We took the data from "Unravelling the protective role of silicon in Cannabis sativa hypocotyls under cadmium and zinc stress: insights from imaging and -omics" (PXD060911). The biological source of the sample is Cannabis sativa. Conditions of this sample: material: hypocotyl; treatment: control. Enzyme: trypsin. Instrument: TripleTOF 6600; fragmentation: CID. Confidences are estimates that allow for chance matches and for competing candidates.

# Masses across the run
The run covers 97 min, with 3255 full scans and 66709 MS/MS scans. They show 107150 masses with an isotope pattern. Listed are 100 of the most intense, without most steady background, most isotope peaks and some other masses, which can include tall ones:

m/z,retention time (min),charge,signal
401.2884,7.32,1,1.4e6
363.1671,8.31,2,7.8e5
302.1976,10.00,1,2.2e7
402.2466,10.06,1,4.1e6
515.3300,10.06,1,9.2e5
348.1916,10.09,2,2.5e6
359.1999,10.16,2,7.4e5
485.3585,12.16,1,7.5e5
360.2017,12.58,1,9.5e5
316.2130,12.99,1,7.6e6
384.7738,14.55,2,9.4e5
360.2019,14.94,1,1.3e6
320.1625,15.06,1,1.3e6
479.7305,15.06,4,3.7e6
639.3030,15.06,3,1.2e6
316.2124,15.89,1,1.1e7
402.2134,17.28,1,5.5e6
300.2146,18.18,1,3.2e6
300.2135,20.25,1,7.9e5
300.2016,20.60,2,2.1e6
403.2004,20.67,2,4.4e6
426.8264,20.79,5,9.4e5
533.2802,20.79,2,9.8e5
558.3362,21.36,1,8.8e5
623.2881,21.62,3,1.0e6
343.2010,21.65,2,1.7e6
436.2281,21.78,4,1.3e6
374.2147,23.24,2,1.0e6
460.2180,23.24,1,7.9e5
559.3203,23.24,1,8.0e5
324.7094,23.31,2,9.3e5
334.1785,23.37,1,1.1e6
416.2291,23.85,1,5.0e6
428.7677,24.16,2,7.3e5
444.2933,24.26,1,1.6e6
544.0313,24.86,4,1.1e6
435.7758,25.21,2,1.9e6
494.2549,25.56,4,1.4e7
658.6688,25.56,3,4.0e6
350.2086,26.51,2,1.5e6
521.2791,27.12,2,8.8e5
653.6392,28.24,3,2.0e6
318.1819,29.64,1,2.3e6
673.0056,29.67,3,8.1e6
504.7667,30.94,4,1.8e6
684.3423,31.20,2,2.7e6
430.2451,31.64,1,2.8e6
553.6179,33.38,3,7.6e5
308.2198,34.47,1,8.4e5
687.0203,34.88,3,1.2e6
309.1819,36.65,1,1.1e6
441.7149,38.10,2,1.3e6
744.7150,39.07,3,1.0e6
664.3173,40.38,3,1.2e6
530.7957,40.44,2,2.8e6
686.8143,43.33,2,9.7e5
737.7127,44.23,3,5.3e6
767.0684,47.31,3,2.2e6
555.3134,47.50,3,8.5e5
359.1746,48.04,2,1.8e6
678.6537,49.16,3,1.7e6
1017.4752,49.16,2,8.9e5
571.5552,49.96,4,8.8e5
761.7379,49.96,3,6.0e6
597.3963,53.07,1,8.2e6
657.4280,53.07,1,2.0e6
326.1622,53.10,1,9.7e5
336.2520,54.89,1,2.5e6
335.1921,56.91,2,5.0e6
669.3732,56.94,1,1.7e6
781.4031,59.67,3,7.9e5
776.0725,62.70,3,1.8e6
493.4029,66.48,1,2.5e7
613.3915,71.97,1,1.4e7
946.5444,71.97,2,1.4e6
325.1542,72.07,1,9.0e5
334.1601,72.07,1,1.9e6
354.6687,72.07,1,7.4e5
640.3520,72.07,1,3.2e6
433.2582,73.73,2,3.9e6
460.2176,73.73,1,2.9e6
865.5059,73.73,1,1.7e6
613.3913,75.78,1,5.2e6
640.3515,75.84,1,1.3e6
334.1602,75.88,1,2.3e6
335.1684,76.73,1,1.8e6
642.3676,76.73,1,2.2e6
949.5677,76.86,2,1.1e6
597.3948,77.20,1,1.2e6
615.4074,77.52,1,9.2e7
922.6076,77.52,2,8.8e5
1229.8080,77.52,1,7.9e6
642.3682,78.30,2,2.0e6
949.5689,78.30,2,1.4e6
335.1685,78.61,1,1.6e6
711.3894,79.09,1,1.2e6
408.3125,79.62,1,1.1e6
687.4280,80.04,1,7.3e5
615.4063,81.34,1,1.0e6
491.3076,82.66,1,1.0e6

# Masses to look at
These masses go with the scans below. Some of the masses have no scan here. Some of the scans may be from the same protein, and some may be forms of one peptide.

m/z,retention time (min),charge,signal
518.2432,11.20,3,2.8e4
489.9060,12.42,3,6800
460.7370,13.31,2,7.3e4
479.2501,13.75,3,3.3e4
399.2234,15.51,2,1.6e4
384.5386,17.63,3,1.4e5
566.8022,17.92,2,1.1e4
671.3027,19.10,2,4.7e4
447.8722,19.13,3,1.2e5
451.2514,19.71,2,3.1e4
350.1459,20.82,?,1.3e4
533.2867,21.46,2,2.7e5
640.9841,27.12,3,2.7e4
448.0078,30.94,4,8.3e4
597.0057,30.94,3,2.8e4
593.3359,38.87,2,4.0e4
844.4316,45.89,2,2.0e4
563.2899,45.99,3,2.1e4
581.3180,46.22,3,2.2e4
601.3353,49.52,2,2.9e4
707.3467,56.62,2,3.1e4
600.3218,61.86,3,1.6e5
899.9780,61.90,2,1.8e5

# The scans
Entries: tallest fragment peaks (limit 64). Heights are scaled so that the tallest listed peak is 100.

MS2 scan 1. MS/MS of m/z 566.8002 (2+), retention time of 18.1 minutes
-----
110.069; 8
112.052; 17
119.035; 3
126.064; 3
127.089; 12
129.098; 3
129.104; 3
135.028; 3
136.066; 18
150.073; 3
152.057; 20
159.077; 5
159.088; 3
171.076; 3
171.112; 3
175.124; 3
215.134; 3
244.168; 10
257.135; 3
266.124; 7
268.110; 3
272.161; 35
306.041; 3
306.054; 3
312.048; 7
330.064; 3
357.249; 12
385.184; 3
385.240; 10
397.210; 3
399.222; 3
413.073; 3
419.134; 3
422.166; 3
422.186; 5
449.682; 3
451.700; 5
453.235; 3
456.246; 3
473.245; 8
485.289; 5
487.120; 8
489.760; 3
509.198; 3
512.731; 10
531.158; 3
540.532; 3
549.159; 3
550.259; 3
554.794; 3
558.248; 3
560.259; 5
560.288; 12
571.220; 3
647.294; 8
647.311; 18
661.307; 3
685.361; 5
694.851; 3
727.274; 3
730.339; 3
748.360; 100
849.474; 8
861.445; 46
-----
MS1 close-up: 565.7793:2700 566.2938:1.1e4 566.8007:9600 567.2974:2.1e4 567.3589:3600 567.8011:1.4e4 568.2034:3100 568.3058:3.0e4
Match: TGLITSSNPSR (confidence 0.98)
Protein: glucan endo-1,3-beta-D-glucosidase (F8388_016543, A0A7J6E4K5)
Marked peaks: 159.077 (b2), 171.112 (int. GL), 244.168 (a3), 272.161 (b3), 357.249 (a4), 385.240 (b4), 473.245 (y4), 560.288 (y5), 647.311 (y6), 730.339 (y7-H2O), 748.360 (y7), 861.445 (y8)

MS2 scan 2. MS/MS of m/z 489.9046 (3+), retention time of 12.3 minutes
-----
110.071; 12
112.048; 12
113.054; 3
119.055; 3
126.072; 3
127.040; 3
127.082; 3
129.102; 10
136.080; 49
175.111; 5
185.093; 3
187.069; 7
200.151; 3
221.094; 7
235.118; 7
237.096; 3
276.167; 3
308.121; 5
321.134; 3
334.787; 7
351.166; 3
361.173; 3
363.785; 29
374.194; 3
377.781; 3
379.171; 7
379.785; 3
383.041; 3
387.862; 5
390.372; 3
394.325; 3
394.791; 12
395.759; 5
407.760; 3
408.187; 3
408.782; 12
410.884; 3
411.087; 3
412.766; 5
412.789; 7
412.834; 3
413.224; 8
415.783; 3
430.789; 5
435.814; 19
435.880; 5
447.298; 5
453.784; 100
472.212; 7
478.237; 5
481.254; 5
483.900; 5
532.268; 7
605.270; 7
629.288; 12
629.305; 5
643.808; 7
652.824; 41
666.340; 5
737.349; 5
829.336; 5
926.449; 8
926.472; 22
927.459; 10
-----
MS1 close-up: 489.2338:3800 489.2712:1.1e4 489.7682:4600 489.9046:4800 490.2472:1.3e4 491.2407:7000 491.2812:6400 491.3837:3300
Match: YGSPHPTVTDHTR (confidence 0.99)
Protein: mitochondrial processing peptidase (G4B88_027337, A0A7J6HQN3)
Marked peaks: 110.071 (immonium H), 221.094 (b2), 276.167 (y2), 308.121 (b3), 379.171 (int. GSPH), 413.224 (y3), 483.900 (prec-H2O+++), 532.268 (y9++), 629.305 (y5), 643.808 (y12-H2O++), 652.824 (y12++), 926.472 (y8)

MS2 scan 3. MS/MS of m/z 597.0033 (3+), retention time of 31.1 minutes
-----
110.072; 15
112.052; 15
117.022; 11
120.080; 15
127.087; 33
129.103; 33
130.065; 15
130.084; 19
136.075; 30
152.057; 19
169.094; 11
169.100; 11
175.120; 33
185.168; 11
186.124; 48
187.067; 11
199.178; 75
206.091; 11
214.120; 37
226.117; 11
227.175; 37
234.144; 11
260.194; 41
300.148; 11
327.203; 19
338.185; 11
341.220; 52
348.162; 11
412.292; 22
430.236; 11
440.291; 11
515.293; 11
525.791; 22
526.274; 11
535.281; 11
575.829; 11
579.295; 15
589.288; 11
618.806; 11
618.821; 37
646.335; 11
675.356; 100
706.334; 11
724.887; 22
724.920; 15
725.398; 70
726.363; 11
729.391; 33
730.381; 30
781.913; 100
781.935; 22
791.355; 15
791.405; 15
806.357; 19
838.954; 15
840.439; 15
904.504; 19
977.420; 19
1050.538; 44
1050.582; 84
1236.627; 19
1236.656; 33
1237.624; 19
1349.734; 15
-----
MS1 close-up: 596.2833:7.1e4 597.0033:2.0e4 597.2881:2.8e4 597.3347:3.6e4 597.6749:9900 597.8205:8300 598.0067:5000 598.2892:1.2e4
Match: IINVIGEPIDHRGDIK (confidence 0.99)
Protein: ATP synthase subunit beta (F8388_021670, A0A7J6DXU4)
Marked peaks: 110.072 (immonium H), 129.103 (y1-H2O), 186.124 (int. NV-CO), 199.178 (a2), 214.120 (int. NV), 227.175 (b2), 260.194 (y2), 327.203 (int. INV), 341.220 (b3), 412.292 (a4), 440.291 (b4), 525.791 (y9++), 618.821 (y11++), 675.356 (y12++), 724.887 (y13++), 725.398 (y6), 781.913 (y14++), 840.439 (y7), 1050.582 (y9), 1236.627 (y11), 1237.624 (y11 M+1), 1349.734 (y12)

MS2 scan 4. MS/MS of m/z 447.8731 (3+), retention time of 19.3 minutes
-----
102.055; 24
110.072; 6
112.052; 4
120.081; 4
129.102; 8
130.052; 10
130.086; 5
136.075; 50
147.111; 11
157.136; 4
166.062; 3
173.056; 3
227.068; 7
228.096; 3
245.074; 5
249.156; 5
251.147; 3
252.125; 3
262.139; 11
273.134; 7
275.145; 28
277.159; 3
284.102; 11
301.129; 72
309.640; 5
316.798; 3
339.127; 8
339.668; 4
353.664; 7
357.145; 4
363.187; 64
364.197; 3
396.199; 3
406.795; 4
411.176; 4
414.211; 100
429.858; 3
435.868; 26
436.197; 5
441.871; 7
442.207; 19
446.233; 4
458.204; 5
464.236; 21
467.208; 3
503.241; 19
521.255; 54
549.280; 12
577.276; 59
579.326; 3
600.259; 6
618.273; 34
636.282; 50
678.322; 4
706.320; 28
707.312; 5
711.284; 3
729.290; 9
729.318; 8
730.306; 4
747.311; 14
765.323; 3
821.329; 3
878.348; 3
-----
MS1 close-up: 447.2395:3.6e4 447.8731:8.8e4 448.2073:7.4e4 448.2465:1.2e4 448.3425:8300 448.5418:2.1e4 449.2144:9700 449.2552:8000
Match: YHLYEDGTTDK (confidence 0.99)
Protein: Uncharacterized protein (G4B88_002818, A0A7J6ECV9)
Marked peaks: 102.055 (immonium E), 110.072 (immonium H), 129.102 (y1-H2O), 130.086 (y1-NH3), 136.075 (immonium Y), 147.111 (y1), 173.056 (int. DG), 251.147 (int. HL), 252.125 (y5-H2O++), 262.139 (y2), 273.134 (a2), 301.129 (b2), 309.640 (y6-H2O++), 353.664 (b5++), 363.187 (y3), 396.199 (b3-H2O), 411.176 (b6++), 414.211 (b3), 441.871 (prec-H2O+++), 464.236 (y4), 503.241 (y5-H2O), 521.255 (y5), 549.280 (a4), 577.276 (b4), 618.273 (y6-H2O), 636.282 (y6), 678.322 (a5), 706.320 (b5), 747.311 (y7-H2O), 765.323 (y7)

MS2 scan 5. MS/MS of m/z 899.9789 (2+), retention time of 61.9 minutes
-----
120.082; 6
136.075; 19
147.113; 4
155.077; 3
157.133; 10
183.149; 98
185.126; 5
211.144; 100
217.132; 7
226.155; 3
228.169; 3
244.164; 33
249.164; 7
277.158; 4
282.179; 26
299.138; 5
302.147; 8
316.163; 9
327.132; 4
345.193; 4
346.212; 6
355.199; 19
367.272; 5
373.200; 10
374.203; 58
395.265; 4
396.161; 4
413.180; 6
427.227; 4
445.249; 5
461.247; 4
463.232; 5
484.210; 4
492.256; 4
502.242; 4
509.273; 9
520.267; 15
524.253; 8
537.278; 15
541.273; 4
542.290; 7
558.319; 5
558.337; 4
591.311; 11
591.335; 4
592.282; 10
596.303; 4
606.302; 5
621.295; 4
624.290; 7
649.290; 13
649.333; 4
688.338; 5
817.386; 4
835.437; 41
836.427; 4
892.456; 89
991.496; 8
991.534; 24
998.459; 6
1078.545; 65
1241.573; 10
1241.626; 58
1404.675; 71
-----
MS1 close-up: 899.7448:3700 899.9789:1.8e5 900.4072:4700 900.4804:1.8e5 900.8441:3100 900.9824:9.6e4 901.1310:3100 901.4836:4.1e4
Match: LAPLYYSVGPFAFEPK (confidence 0.99)
Protein: Uncharacterized protein (G4B88_002818, A0A7J6ECV9)
Marked peaks: 120.082 (immonium F), 136.075 (immonium Y), 147.113 (y1), 157.133 (a2), 183.149 (int. PL-CO), 185.126 (b2), 211.144 (int. PL), 226.155 (y2-H2O), 244.164 (y2), 282.179 (b3), 299.138 (int. YY-CO), 302.147 (int. GPF), 316.163 (int. PFA), 327.132 (int. YY), 355.199 (y3-H2O), 367.272 (a4), 395.265 (b4), 463.232 (int. PFAF), 520.267 (y4), 558.337 (b5), 591.311 (y5), 835.437 (y7), 892.456 (y8), 991.534 (y9), 1078.545 (y10), 1241.626 (y11), 1404.675 (y12)

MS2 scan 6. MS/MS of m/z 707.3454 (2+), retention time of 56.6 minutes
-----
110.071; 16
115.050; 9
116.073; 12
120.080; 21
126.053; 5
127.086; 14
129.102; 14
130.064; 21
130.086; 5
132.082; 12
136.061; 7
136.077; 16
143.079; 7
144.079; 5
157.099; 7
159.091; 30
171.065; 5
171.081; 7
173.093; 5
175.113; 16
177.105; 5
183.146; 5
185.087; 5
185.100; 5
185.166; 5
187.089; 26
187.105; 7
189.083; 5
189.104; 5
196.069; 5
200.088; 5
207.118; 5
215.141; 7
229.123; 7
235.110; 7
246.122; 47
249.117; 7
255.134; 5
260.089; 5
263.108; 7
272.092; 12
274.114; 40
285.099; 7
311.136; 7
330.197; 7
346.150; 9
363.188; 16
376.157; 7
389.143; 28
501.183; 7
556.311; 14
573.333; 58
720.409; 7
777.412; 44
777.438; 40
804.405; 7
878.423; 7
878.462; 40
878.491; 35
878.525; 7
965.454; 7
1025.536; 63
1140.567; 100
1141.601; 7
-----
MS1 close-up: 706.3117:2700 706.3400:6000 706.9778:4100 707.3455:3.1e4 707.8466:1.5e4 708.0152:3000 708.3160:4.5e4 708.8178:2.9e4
Match: SWDFTGFPITSR (confidence 0.99)
Protein: Uncharacterized protein (F8388_006749, A0A7J6GV35)
Marked peaks: 120.080 (immonium F), 159.091 (immonium W), 246.122 (a2), 274.114 (b2), 389.143 (b3), 556.311 (y5-NH3), 573.333 (y5), 720.409 (y6), 777.438 (y7), 878.462 (y8), 1025.536 (y9), 1140.567 (y10)

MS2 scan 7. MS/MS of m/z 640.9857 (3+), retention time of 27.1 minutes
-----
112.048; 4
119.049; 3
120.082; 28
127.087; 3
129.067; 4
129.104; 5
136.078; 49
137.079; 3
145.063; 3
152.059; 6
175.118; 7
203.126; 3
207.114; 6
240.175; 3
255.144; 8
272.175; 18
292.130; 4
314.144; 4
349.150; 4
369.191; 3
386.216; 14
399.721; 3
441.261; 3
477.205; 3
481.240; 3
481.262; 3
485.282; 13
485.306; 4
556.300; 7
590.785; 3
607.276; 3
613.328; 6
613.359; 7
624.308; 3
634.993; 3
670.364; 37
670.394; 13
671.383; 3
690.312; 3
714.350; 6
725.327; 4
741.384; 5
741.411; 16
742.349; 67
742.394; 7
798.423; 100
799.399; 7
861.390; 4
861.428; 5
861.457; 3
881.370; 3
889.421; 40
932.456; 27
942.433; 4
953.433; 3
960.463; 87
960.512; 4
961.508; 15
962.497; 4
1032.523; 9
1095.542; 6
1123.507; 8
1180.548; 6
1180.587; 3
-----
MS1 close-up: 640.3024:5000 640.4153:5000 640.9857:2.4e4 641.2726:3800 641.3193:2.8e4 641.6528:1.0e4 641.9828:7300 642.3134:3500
Match: RVNADGEFAYGAGQVNPR (confidence 0.99)
Protein: Uncharacterized protein (F8388_006749, A0A7J6GV35)
Marked peaks: 120.082 (immonium F), 129.067 (int. GA), 136.078 (immonium Y), 175.118 (y1), 255.144 (y2-NH3), 272.175 (y2), 292.130 (int. AYG), 349.150 (int. YGAG), 369.191 (y3-NH3), 386.216 (y3), 399.721 (y8++), 441.261 (b4), 481.240 (y9++), 485.282 (y4), 670.364 (y6), 714.350 (a7), 725.327 (b7-NH3), 741.411 (y7), 742.349 (b7), 798.423 (y8), 861.428 (a8), 889.421 (b8), 932.456 (a9), 942.433 (b9-H2O), 960.463 (b9), 1032.523 (y10), 1123.507 (b10), 1180.548 (b11)

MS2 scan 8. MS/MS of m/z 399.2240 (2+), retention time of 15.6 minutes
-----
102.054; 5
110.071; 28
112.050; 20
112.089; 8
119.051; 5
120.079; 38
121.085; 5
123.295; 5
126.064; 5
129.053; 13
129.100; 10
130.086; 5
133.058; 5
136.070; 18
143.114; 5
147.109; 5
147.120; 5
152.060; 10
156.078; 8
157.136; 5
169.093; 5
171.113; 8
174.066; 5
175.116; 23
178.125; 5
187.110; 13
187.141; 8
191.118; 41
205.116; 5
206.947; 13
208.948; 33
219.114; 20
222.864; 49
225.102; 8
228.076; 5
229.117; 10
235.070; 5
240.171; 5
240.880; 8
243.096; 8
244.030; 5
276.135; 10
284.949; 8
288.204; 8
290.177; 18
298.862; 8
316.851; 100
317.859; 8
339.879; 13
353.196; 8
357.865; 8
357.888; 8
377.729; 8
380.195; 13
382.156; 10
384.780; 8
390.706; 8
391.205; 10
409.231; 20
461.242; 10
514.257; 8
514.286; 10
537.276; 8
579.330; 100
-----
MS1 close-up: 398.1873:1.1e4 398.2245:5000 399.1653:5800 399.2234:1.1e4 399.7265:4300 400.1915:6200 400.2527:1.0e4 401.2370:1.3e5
Match: AFGIHPR (confidence 0.65)
Protein: Lysosomal Pro-X carboxypeptidase (LOC115701547, A0A803QLA6), if the peptide is right
Marked peaks: 110.071 (immonium H), 120.079 (immonium F), 175.116 (y1), 191.118 (a2), 219.114 (b2), 276.135 (b3), 290.177 (y5++), 390.706 (prec-NH3++), 409.231 (y3), 579.330 (y5)

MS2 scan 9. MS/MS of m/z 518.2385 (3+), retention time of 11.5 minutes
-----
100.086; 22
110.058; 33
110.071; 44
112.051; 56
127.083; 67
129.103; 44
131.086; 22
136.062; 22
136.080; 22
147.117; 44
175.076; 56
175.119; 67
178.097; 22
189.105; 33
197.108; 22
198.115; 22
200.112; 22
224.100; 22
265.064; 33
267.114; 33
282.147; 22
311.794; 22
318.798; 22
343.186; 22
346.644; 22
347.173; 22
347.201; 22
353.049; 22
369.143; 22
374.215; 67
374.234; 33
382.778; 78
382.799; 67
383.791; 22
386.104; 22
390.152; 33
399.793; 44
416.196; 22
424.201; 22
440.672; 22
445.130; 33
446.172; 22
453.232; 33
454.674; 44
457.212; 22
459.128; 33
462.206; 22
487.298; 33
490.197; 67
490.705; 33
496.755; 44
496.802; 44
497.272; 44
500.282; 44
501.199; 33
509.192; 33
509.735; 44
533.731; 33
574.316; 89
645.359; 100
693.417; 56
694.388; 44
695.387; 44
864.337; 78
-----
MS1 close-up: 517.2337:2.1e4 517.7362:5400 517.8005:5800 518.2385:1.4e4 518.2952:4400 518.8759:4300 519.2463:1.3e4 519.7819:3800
Match: DSDGHGTHTASIAAGR (confidence 0.45)
Protein: IBR domain-containing protein (A0A803NYF3), if the peptide is right
Marked peaks: 110.071 (immonium H), 175.119 (y1), 374.215 (y4), 454.674 (b9++), 487.298 (y5), 490.197 (b10++), 645.359 (y7)

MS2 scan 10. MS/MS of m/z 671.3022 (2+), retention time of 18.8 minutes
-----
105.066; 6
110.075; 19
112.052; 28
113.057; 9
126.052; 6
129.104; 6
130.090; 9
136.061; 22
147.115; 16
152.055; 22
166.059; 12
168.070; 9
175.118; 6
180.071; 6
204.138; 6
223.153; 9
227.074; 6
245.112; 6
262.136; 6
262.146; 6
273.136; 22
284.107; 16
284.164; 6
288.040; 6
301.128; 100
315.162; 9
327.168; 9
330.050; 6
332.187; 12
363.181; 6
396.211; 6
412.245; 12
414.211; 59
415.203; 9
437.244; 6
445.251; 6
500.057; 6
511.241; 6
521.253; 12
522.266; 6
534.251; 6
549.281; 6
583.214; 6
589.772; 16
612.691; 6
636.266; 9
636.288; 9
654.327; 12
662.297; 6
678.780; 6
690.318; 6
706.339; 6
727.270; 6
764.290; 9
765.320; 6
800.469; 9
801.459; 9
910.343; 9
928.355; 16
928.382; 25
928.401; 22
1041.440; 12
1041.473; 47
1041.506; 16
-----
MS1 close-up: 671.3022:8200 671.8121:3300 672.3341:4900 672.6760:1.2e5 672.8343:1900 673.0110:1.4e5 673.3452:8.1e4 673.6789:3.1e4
Same neutral mass as scan 4, at another charge and at about the same time. The peaks in common include that scan's b2, b3, y1, y2, y3, y5, y6 and y7.
Match: YHLYEDGTTDK (confidence 0.99)
Protein: Uncharacterized protein (G4B88_002818, A0A7J6ECV9)
Marked peaks: 147.115 (y1), 245.112 (y2-NH3), 262.136 (y2), 273.136 (a2), 301.128 (b2), 363.181 (y3), 414.211 (b3), 521.253 (y5), 589.772 (y10++), 636.288 (y6), 662.297 (prec-H2O++), 765.320 (y7), 928.382 (y8), 1041.473 (y9)

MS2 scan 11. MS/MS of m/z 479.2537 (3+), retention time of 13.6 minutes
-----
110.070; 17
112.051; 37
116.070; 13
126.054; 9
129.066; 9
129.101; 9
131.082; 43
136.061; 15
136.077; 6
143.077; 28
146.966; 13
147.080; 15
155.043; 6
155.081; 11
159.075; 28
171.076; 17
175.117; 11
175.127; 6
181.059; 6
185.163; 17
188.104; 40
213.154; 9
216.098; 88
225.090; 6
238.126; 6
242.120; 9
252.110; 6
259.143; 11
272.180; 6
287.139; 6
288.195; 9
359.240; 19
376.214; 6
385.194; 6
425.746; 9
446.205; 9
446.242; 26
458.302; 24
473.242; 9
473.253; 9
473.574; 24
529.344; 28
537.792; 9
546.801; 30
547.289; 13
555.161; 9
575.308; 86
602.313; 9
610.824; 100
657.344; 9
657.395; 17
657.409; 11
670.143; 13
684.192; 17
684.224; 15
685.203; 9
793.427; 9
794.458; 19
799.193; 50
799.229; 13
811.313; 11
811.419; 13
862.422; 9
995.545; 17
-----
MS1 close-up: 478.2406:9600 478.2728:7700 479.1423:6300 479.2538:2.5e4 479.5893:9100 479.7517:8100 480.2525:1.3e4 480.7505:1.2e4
Match: NTAGPSNHQAVALR (confidence 0.99)
Protein: Pectinesterase (A0A803P2R3)
Marked peaks: 110.070 (immonium H), 129.066 (int. AG), 155.081 (int. GP), 175.117 (y1), 188.104 (a2), 216.098 (b2), 252.110 (int. NH), 259.143 (a3), 287.139 (b3), 359.240 (y3), 446.242 (y8-NH3++), 458.302 (y4), 473.253 (prec-H2O+++), 473.574 (prec-NH3+++), 529.344 (y5), 537.792 (y10-H2O++), 546.801 (y10++), 575.308 (y11++), 602.313 (y12-NH3++), 610.824 (y12++), 657.409 (y6), 794.458 (y7), 995.545 (y9)

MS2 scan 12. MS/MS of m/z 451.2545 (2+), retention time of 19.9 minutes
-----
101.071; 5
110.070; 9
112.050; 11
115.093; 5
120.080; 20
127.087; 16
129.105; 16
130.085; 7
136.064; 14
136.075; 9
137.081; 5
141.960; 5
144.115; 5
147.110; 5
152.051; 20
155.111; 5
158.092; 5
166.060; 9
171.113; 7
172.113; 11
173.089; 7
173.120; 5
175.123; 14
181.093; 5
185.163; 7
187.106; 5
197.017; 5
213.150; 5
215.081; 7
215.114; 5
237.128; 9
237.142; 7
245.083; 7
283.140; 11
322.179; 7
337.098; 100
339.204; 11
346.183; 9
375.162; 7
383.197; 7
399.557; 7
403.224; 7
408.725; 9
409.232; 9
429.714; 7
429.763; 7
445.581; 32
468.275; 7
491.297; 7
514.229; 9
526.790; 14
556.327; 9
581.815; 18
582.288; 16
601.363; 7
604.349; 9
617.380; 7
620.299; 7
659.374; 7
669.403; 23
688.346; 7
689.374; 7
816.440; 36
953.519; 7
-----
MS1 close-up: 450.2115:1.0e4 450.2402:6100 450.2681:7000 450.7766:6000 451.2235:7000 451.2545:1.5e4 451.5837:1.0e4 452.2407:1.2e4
Match: MTIVANPR (confidence 0.25)
Protein: PHD-type domain-containing protein (G4B88_002669, A0A7J6DQB1), if the peptide is right
Marked peaks: 158.092 (y1-NH3), 215.081 (b2-H2O), 346.183 (b3), 556.327 (y5), 669.403 (y6)

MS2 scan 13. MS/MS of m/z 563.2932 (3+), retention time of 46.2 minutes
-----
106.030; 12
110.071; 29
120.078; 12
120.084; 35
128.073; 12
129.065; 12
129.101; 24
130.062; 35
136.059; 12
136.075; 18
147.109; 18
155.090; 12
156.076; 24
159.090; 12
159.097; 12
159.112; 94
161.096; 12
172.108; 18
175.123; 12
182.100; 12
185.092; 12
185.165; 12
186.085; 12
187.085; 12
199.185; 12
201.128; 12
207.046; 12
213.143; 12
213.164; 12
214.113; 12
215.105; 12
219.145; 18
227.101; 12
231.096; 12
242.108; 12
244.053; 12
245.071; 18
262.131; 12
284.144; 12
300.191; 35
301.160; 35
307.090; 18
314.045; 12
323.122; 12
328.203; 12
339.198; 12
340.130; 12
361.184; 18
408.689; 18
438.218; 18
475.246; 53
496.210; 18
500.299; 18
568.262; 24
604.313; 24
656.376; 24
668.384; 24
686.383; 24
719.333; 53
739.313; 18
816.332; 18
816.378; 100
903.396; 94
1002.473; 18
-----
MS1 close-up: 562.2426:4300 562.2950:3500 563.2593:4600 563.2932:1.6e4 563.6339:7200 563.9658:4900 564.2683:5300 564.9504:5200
Match: SVIISWVSPDEPGSSK (confidence 0.90)
Protein: Purple acid phosphatase (G4B88_025827, A0A7J6G5V2)
Marked peaks: 129.101 (y1-H2O), 159.090 (immonium W), 159.112 (a2), 300.191 (b3), 408.689 (y8++), 475.246 (y5), 500.299 (b5), 668.384 (b6-H2O), 686.383 (b6), 719.333 (y7), 816.378 (y8), 903.396 (y9), 1002.473 (y10)

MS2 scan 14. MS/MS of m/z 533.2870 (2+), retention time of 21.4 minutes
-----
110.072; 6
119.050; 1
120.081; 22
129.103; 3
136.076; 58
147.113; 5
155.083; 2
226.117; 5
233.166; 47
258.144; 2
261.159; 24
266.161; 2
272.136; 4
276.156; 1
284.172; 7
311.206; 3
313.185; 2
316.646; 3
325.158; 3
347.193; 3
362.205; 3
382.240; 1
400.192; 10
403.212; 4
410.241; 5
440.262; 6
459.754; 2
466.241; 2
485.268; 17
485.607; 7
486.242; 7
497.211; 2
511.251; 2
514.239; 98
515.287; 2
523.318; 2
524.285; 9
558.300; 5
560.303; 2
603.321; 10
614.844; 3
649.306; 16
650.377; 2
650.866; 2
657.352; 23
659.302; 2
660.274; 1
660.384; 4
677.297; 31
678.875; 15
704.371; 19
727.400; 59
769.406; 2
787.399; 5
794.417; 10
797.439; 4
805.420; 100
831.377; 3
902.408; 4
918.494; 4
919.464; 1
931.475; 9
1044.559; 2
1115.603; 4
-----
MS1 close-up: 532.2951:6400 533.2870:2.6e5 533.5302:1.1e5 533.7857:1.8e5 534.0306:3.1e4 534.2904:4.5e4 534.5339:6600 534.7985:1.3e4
Match: FLTTYGVHK (confidence 0.90)
Protein: Uncharacterized protein (G4B88_002818, A0A7J6ECV9)
Marked peaks: 110.072 (immonium H), 120.081 (immonium F), 129.103 (y1-H2O), 136.076 (immonium Y), 147.113 (y1), 233.166 (a2), 261.159 (b2), 266.161 (y2-H2O), 284.172 (y2), 362.205 (b3), 403.212 (y7++), 440.262 (y4), 459.754 (y8++), 524.285 (prec-H2O++), 603.321 (y5), 704.371 (y6), 787.399 (y7-H2O), 805.420 (y7), 918.494 (y8), 919.464 (b8)

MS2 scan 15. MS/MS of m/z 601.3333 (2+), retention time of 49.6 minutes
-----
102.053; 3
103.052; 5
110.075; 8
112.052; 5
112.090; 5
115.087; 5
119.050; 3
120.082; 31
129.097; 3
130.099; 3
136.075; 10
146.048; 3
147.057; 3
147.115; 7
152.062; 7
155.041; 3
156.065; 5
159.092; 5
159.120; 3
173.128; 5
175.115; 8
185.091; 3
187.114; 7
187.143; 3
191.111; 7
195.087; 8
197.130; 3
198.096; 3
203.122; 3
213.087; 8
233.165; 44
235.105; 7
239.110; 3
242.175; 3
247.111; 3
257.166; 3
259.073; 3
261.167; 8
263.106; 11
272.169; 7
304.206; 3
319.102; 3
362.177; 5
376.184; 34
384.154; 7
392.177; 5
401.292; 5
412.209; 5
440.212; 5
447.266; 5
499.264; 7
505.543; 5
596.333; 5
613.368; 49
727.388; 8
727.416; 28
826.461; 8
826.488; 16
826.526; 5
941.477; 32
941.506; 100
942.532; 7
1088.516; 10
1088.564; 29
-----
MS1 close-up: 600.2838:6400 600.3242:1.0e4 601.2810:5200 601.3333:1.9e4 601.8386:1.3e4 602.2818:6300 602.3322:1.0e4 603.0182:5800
Match: IFDVNPDILR (confidence 0.99)
Protein: glucan endo-1,3-beta-D-glucosidase (F8388_016543, A0A7J6E4K5)
Marked peaks: 120.082 (immonium F), 175.115 (y1), 185.091 (int. PD-CO), 213.087 (int. PD), 233.165 (a2), 376.184 (b3), 401.292 (y3), 440.212 (int. NPDI), 596.333 (y5-NH3), 613.368 (y5), 727.416 (y6), 826.488 (y7), 941.506 (y8), 1088.564 (y9)

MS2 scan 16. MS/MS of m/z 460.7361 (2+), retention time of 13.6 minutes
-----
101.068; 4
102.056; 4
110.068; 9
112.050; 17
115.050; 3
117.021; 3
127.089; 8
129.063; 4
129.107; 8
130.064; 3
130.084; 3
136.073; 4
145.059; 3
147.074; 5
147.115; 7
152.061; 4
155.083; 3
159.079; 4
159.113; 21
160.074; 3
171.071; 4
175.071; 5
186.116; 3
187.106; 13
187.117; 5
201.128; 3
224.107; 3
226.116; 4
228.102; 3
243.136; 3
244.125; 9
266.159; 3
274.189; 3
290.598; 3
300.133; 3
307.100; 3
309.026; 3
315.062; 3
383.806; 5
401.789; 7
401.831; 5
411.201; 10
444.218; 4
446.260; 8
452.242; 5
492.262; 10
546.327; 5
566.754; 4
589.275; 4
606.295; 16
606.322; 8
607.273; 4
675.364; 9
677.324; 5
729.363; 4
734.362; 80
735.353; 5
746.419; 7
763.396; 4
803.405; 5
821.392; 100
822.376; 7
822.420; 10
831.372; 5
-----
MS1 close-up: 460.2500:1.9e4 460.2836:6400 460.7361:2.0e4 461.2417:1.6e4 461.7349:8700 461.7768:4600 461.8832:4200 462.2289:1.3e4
Match: VSGANSMVR (confidence 0.95)
Protein: Peptidase A1 domain-containing protein (G4B88_008341, A0A7J6G7A7)
Marked peaks: 159.113 (a2), 187.106 (b2), 226.116 (b3-H2O), 244.125 (b3), 274.189 (y2), 411.201 (y8++), 492.262 (y4), 589.275 (y5-NH3), 606.295 (y5), 734.362 (y7), 821.392 (y8)

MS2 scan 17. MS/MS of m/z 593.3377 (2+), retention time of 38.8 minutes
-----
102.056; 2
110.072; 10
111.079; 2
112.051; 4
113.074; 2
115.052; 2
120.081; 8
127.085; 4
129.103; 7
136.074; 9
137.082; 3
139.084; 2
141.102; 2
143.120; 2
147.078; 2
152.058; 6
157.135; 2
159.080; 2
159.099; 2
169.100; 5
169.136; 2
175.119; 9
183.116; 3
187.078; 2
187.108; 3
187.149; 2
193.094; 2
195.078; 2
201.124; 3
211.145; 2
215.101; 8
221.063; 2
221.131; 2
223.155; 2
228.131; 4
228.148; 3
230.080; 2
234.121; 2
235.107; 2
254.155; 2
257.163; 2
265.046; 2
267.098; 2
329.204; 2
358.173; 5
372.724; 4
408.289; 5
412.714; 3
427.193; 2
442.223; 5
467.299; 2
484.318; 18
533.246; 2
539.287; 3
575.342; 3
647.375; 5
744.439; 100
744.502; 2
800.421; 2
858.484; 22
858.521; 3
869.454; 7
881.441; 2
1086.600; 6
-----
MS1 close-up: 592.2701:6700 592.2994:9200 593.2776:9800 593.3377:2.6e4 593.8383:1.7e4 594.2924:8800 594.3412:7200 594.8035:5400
Match: VDINPYPIVR (confidence 0.99)
Protein: MD-2-related lipid-recognition domain-containing protein (LOC115700492, A0A803QIE3)
Marked peaks: 136.074 (immonium Y), 175.119 (y1), 187.108 (a2), 211.145 (int. PI), 215.101 (b2), 257.163 (y2-NH3), 372.724 (y6++), 442.223 (b4), 467.299 (y4-NH3), 484.318 (y4), 539.287 (b5), 647.375 (y5), 744.439 (y6), 858.484 (y7), 1086.600 (y9)

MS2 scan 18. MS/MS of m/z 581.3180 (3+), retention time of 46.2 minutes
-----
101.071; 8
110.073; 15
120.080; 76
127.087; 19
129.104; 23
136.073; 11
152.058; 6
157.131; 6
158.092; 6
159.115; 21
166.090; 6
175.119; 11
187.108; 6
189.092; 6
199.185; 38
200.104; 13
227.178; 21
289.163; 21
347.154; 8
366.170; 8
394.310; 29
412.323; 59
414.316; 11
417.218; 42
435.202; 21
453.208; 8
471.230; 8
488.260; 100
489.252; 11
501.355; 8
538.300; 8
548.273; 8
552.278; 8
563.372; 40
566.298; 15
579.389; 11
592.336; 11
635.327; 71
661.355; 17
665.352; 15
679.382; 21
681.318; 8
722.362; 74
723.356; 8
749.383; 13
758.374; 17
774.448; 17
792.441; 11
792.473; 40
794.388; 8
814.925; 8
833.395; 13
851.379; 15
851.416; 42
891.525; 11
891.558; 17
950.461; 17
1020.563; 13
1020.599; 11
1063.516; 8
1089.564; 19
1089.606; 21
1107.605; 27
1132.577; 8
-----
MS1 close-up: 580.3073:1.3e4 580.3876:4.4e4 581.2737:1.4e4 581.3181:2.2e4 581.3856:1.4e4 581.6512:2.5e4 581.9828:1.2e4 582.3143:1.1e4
Match: ILIDHSIVESFAQGGR (confidence 0.99)
Protein: beta-fructofuranosidase (LOC115716254, A0A803PM54)
Marked peaks: 101.071 (immonium Q), 110.073 (immonium H), 120.080 (immonium F), 158.092 (y1-NH3), 175.119 (y1), 200.104 (int. AQ), 227.178 (b2), 289.163 (y3), 417.218 (y4), 453.208 (int. IDHS), 471.230 (y5-NH3), 488.260 (y5), 592.336 (b5), 635.327 (y6), 661.355 (b6-H2O), 679.382 (b6), 722.362 (y7), 749.383 (y14-H2O++), 758.374 (y14++), 774.448 (b7-H2O), 792.473 (b7), 814.925 (y15++), 833.395 (y8-H2O), 851.416 (y8), 891.525 (b8), 950.461 (y9), 1020.563 (b9), 1089.606 (b10-H2O), 1107.605 (b10), 1132.577 (y11-H2O)

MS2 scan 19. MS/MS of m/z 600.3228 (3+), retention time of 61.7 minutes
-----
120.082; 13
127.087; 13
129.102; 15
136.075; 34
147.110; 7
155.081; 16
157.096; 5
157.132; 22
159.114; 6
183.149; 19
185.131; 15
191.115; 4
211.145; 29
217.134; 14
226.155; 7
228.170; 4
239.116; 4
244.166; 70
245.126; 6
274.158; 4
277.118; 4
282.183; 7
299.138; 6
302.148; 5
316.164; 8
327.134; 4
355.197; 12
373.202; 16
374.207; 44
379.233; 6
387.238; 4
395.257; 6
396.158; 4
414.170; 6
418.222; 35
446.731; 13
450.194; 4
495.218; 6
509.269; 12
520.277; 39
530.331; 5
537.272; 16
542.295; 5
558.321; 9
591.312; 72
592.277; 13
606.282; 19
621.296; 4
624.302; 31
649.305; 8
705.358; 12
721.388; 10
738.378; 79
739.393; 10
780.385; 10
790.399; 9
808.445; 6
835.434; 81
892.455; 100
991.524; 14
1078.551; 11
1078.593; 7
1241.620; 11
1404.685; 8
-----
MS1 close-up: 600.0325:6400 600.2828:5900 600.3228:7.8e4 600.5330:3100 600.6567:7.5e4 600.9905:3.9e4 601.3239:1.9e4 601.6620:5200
The same neutral mass as scan 5, in a different charge state and at about the same time. Shared peaks include scan 5's y4, y5, y7, y8, y9, y10, y11 and y12.
Match: LAPLYYSVGPFAFEPK (confidence 0.99)
Protein: Uncharacterized protein (G4B88_002818, A0A7J6ECV9)
Marked peaks: 120.082 (immonium F), 127.087 (int. GP-CO), 129.102 (y1-H2O), 136.075 (immonium Y), 147.110 (y1), 155.081 (int. GP), 157.096 (int. VG), 157.132 (a2), 183.149 (int. PL-CO), 185.131 (b2), 211.145 (int. PL), 217.134 (int. PF-CO), 226.155 (y2-H2O), 244.166 (y2), 245.126 (int. PF), 277.118 (int. FE), 282.183 (b3), 299.138 (int. YY-CO), 302.148 (int. GPF), 316.164 (int. PFA), 327.134 (int. YY), 355.197 (y3-H2O), 373.202 (y3), 374.207 (int. PLY), 418.222 (y7++), 446.731 (y8++), 520.277 (y4), 530.331 (a5), 537.272 (int. PLYY), 558.321 (b5), 591.312 (y5), 592.277 (int. PFAFE), 624.302 (int. PLYYS), 721.388 (b6), 738.378 (y6), 790.399 (b7-H2O), 835.434 (y7), 892.455 (y8), 991.524 (y9), 1078.551 (y10), 1241.620 (y11), 1404.685 (y12)

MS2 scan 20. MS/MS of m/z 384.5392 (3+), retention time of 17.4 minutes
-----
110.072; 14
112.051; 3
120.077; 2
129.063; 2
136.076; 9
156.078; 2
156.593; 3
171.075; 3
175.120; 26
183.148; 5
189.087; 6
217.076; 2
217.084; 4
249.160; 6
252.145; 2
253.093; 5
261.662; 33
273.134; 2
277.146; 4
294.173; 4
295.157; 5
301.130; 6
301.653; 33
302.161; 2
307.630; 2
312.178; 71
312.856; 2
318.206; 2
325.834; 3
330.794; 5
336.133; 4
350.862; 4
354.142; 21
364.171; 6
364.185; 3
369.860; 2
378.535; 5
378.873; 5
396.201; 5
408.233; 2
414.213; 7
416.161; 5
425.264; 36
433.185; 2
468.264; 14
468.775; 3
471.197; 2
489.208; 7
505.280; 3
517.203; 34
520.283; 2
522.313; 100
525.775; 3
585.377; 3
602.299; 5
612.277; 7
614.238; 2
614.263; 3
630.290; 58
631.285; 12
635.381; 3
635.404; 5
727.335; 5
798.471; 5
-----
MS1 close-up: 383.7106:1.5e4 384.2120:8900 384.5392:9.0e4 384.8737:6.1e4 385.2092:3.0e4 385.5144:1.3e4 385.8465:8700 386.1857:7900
Match: TDHYLPIHR (confidence 0.99)
Protein: ATP synthase subunit beta (F8388_021670, A0A7J6DXU4)
Marked peaks: 110.072 (immonium H), 136.076 (immonium Y), 156.593 (y2++), 175.120 (y1), 189.087 (a2), 217.084 (b2), 253.093 (int. DH), 261.662 (y4++), 273.134 (int. HY-CO), 295.157 (y2-NH3), 301.130 (int. HY), 312.178 (y2), 318.206 (y5++), 336.133 (b3-H2O), 354.142 (b3), 364.171 (b6++), 378.535 (prec-H2O+++), 408.233 (y3-NH3), 414.213 (int. HYL), 416.161 (int. DHY), 425.264 (y3), 468.264 (y7++), 489.208 (a4), 505.280 (y4-NH3), 517.203 (b4), 522.313 (y4), 525.775 (y8++), 602.299 (a5), 612.277 (b5-H2O), 630.290 (b5), 635.404 (y5), 727.335 (b6), 798.471 (y6)

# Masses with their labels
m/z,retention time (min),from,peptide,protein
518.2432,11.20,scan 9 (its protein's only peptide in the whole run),DSDGHGTHTASIAAGR (only a guess),"IBR domain-containing protein (A0A803NYF3), if the peptide is right (rests on one peptide)"
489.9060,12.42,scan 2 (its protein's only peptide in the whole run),YGSPHPTVTDHTR,mitochondrial processing peptidase (A0A7J6HQN3) (rests on one peptide)
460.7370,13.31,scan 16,VSGANSMVR,Peptidase A1 domain-containing protein (A0A7J6G7A7)
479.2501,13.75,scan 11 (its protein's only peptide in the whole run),NTAGPSNHQAVALR,Pectinesterase (A0A803P2R3) (rests on one peptide)
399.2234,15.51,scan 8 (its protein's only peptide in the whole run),AFGIHPR (uncertain),"Lysosomal Pro-X carboxypeptidase (A0A803QLA6), if the peptide is right (rests on one peptide)"
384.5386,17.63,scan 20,TDHYLPIHR,ATP synthase subunit beta (A0A7J6DXU4)
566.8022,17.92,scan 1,TGLITSSNPSR,"glucan endo-1,3-beta-D-glucosidase (A0A7J6E4K5)"
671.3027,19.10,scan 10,YHLYEDGTTDK,Uncharacterized protein (A0A7J6ECV9)
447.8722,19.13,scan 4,YHLYEDGTTDK,Uncharacterized protein (A0A7J6ECV9)
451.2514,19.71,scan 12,MTIVANPR (only a guess),"PHD-type domain-containing protein (A0A7J6DQB1), if the peptide is right"
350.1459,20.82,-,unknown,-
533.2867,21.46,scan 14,FLTTYGVHK,Uncharacterized protein (A0A7J6ECV9)
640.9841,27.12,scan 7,RVNADGEFAYGAGQVNPR,Uncharacterized protein (A0A7J6GV35)
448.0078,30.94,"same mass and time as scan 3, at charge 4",IINVIGEPIDHRGDIK,ATP synthase subunit beta (A0A7J6DXU4)
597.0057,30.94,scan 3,IINVIGEPIDHRGDIK,ATP synthase subunit beta (A0A7J6DXU4)
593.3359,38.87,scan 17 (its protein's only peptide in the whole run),VDINPYPIVR,MD-2-related lipid-recognition domain-containing protein (A0A803QIE3) (rests on one peptide)
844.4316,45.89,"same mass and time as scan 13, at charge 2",SVIISWVSPDEPGSSK,Purple acid phosphatase (A0A7J6G5V2)
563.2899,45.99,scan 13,SVIISWVSPDEPGSSK,Purple acid phosphatase (A0A7J6G5V2)
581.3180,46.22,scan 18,ILIDHSIVESFAQGGR,beta-fructofuranosidase (A0A803PM54)
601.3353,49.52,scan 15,IFDVNPDILR,"glucan endo-1,3-beta-D-glucosidase (A0A7J6E4K5)"
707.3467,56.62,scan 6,SWDFTGFPITSR,Uncharacterized protein (A0A7J6GV35)
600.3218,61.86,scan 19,LAPLYYSVGPFAFEPK,Uncharacterized protein (A0A7J6ECV9)
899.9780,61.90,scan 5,LAPLYYSVGPFAFEPK,Uncharacterized protein (A0A7J6ECV9)

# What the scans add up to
- Scans 1 and 15: 2 peptides of glucan endo-1,3-beta-D-glucosidase (F8388_016543, A0A7J6E4K5). These scans cover residues 53-62 and 427-437 of its 443 residues.
- Scans 3 and 20: 2 peptides of ATP synthase subunit beta (F8388_021670, A0A7J6DXU4). These scans cover residues 168-192 of its 817 residues.
- Scans 4, 5, 10, 14 and 19: 3 peptides of Uncharacterized protein (G4B88_002818, A0A7J6ECV9). These scans cover residues 228-238, 248-256 and 296-311 of its 314 residues.
- Scans 6 and 7: 2 peptides of Uncharacterized protein (F8388_006749, A0A7J6GV35). These scans cover residues 118-129 and 574-591 of its 770 residues.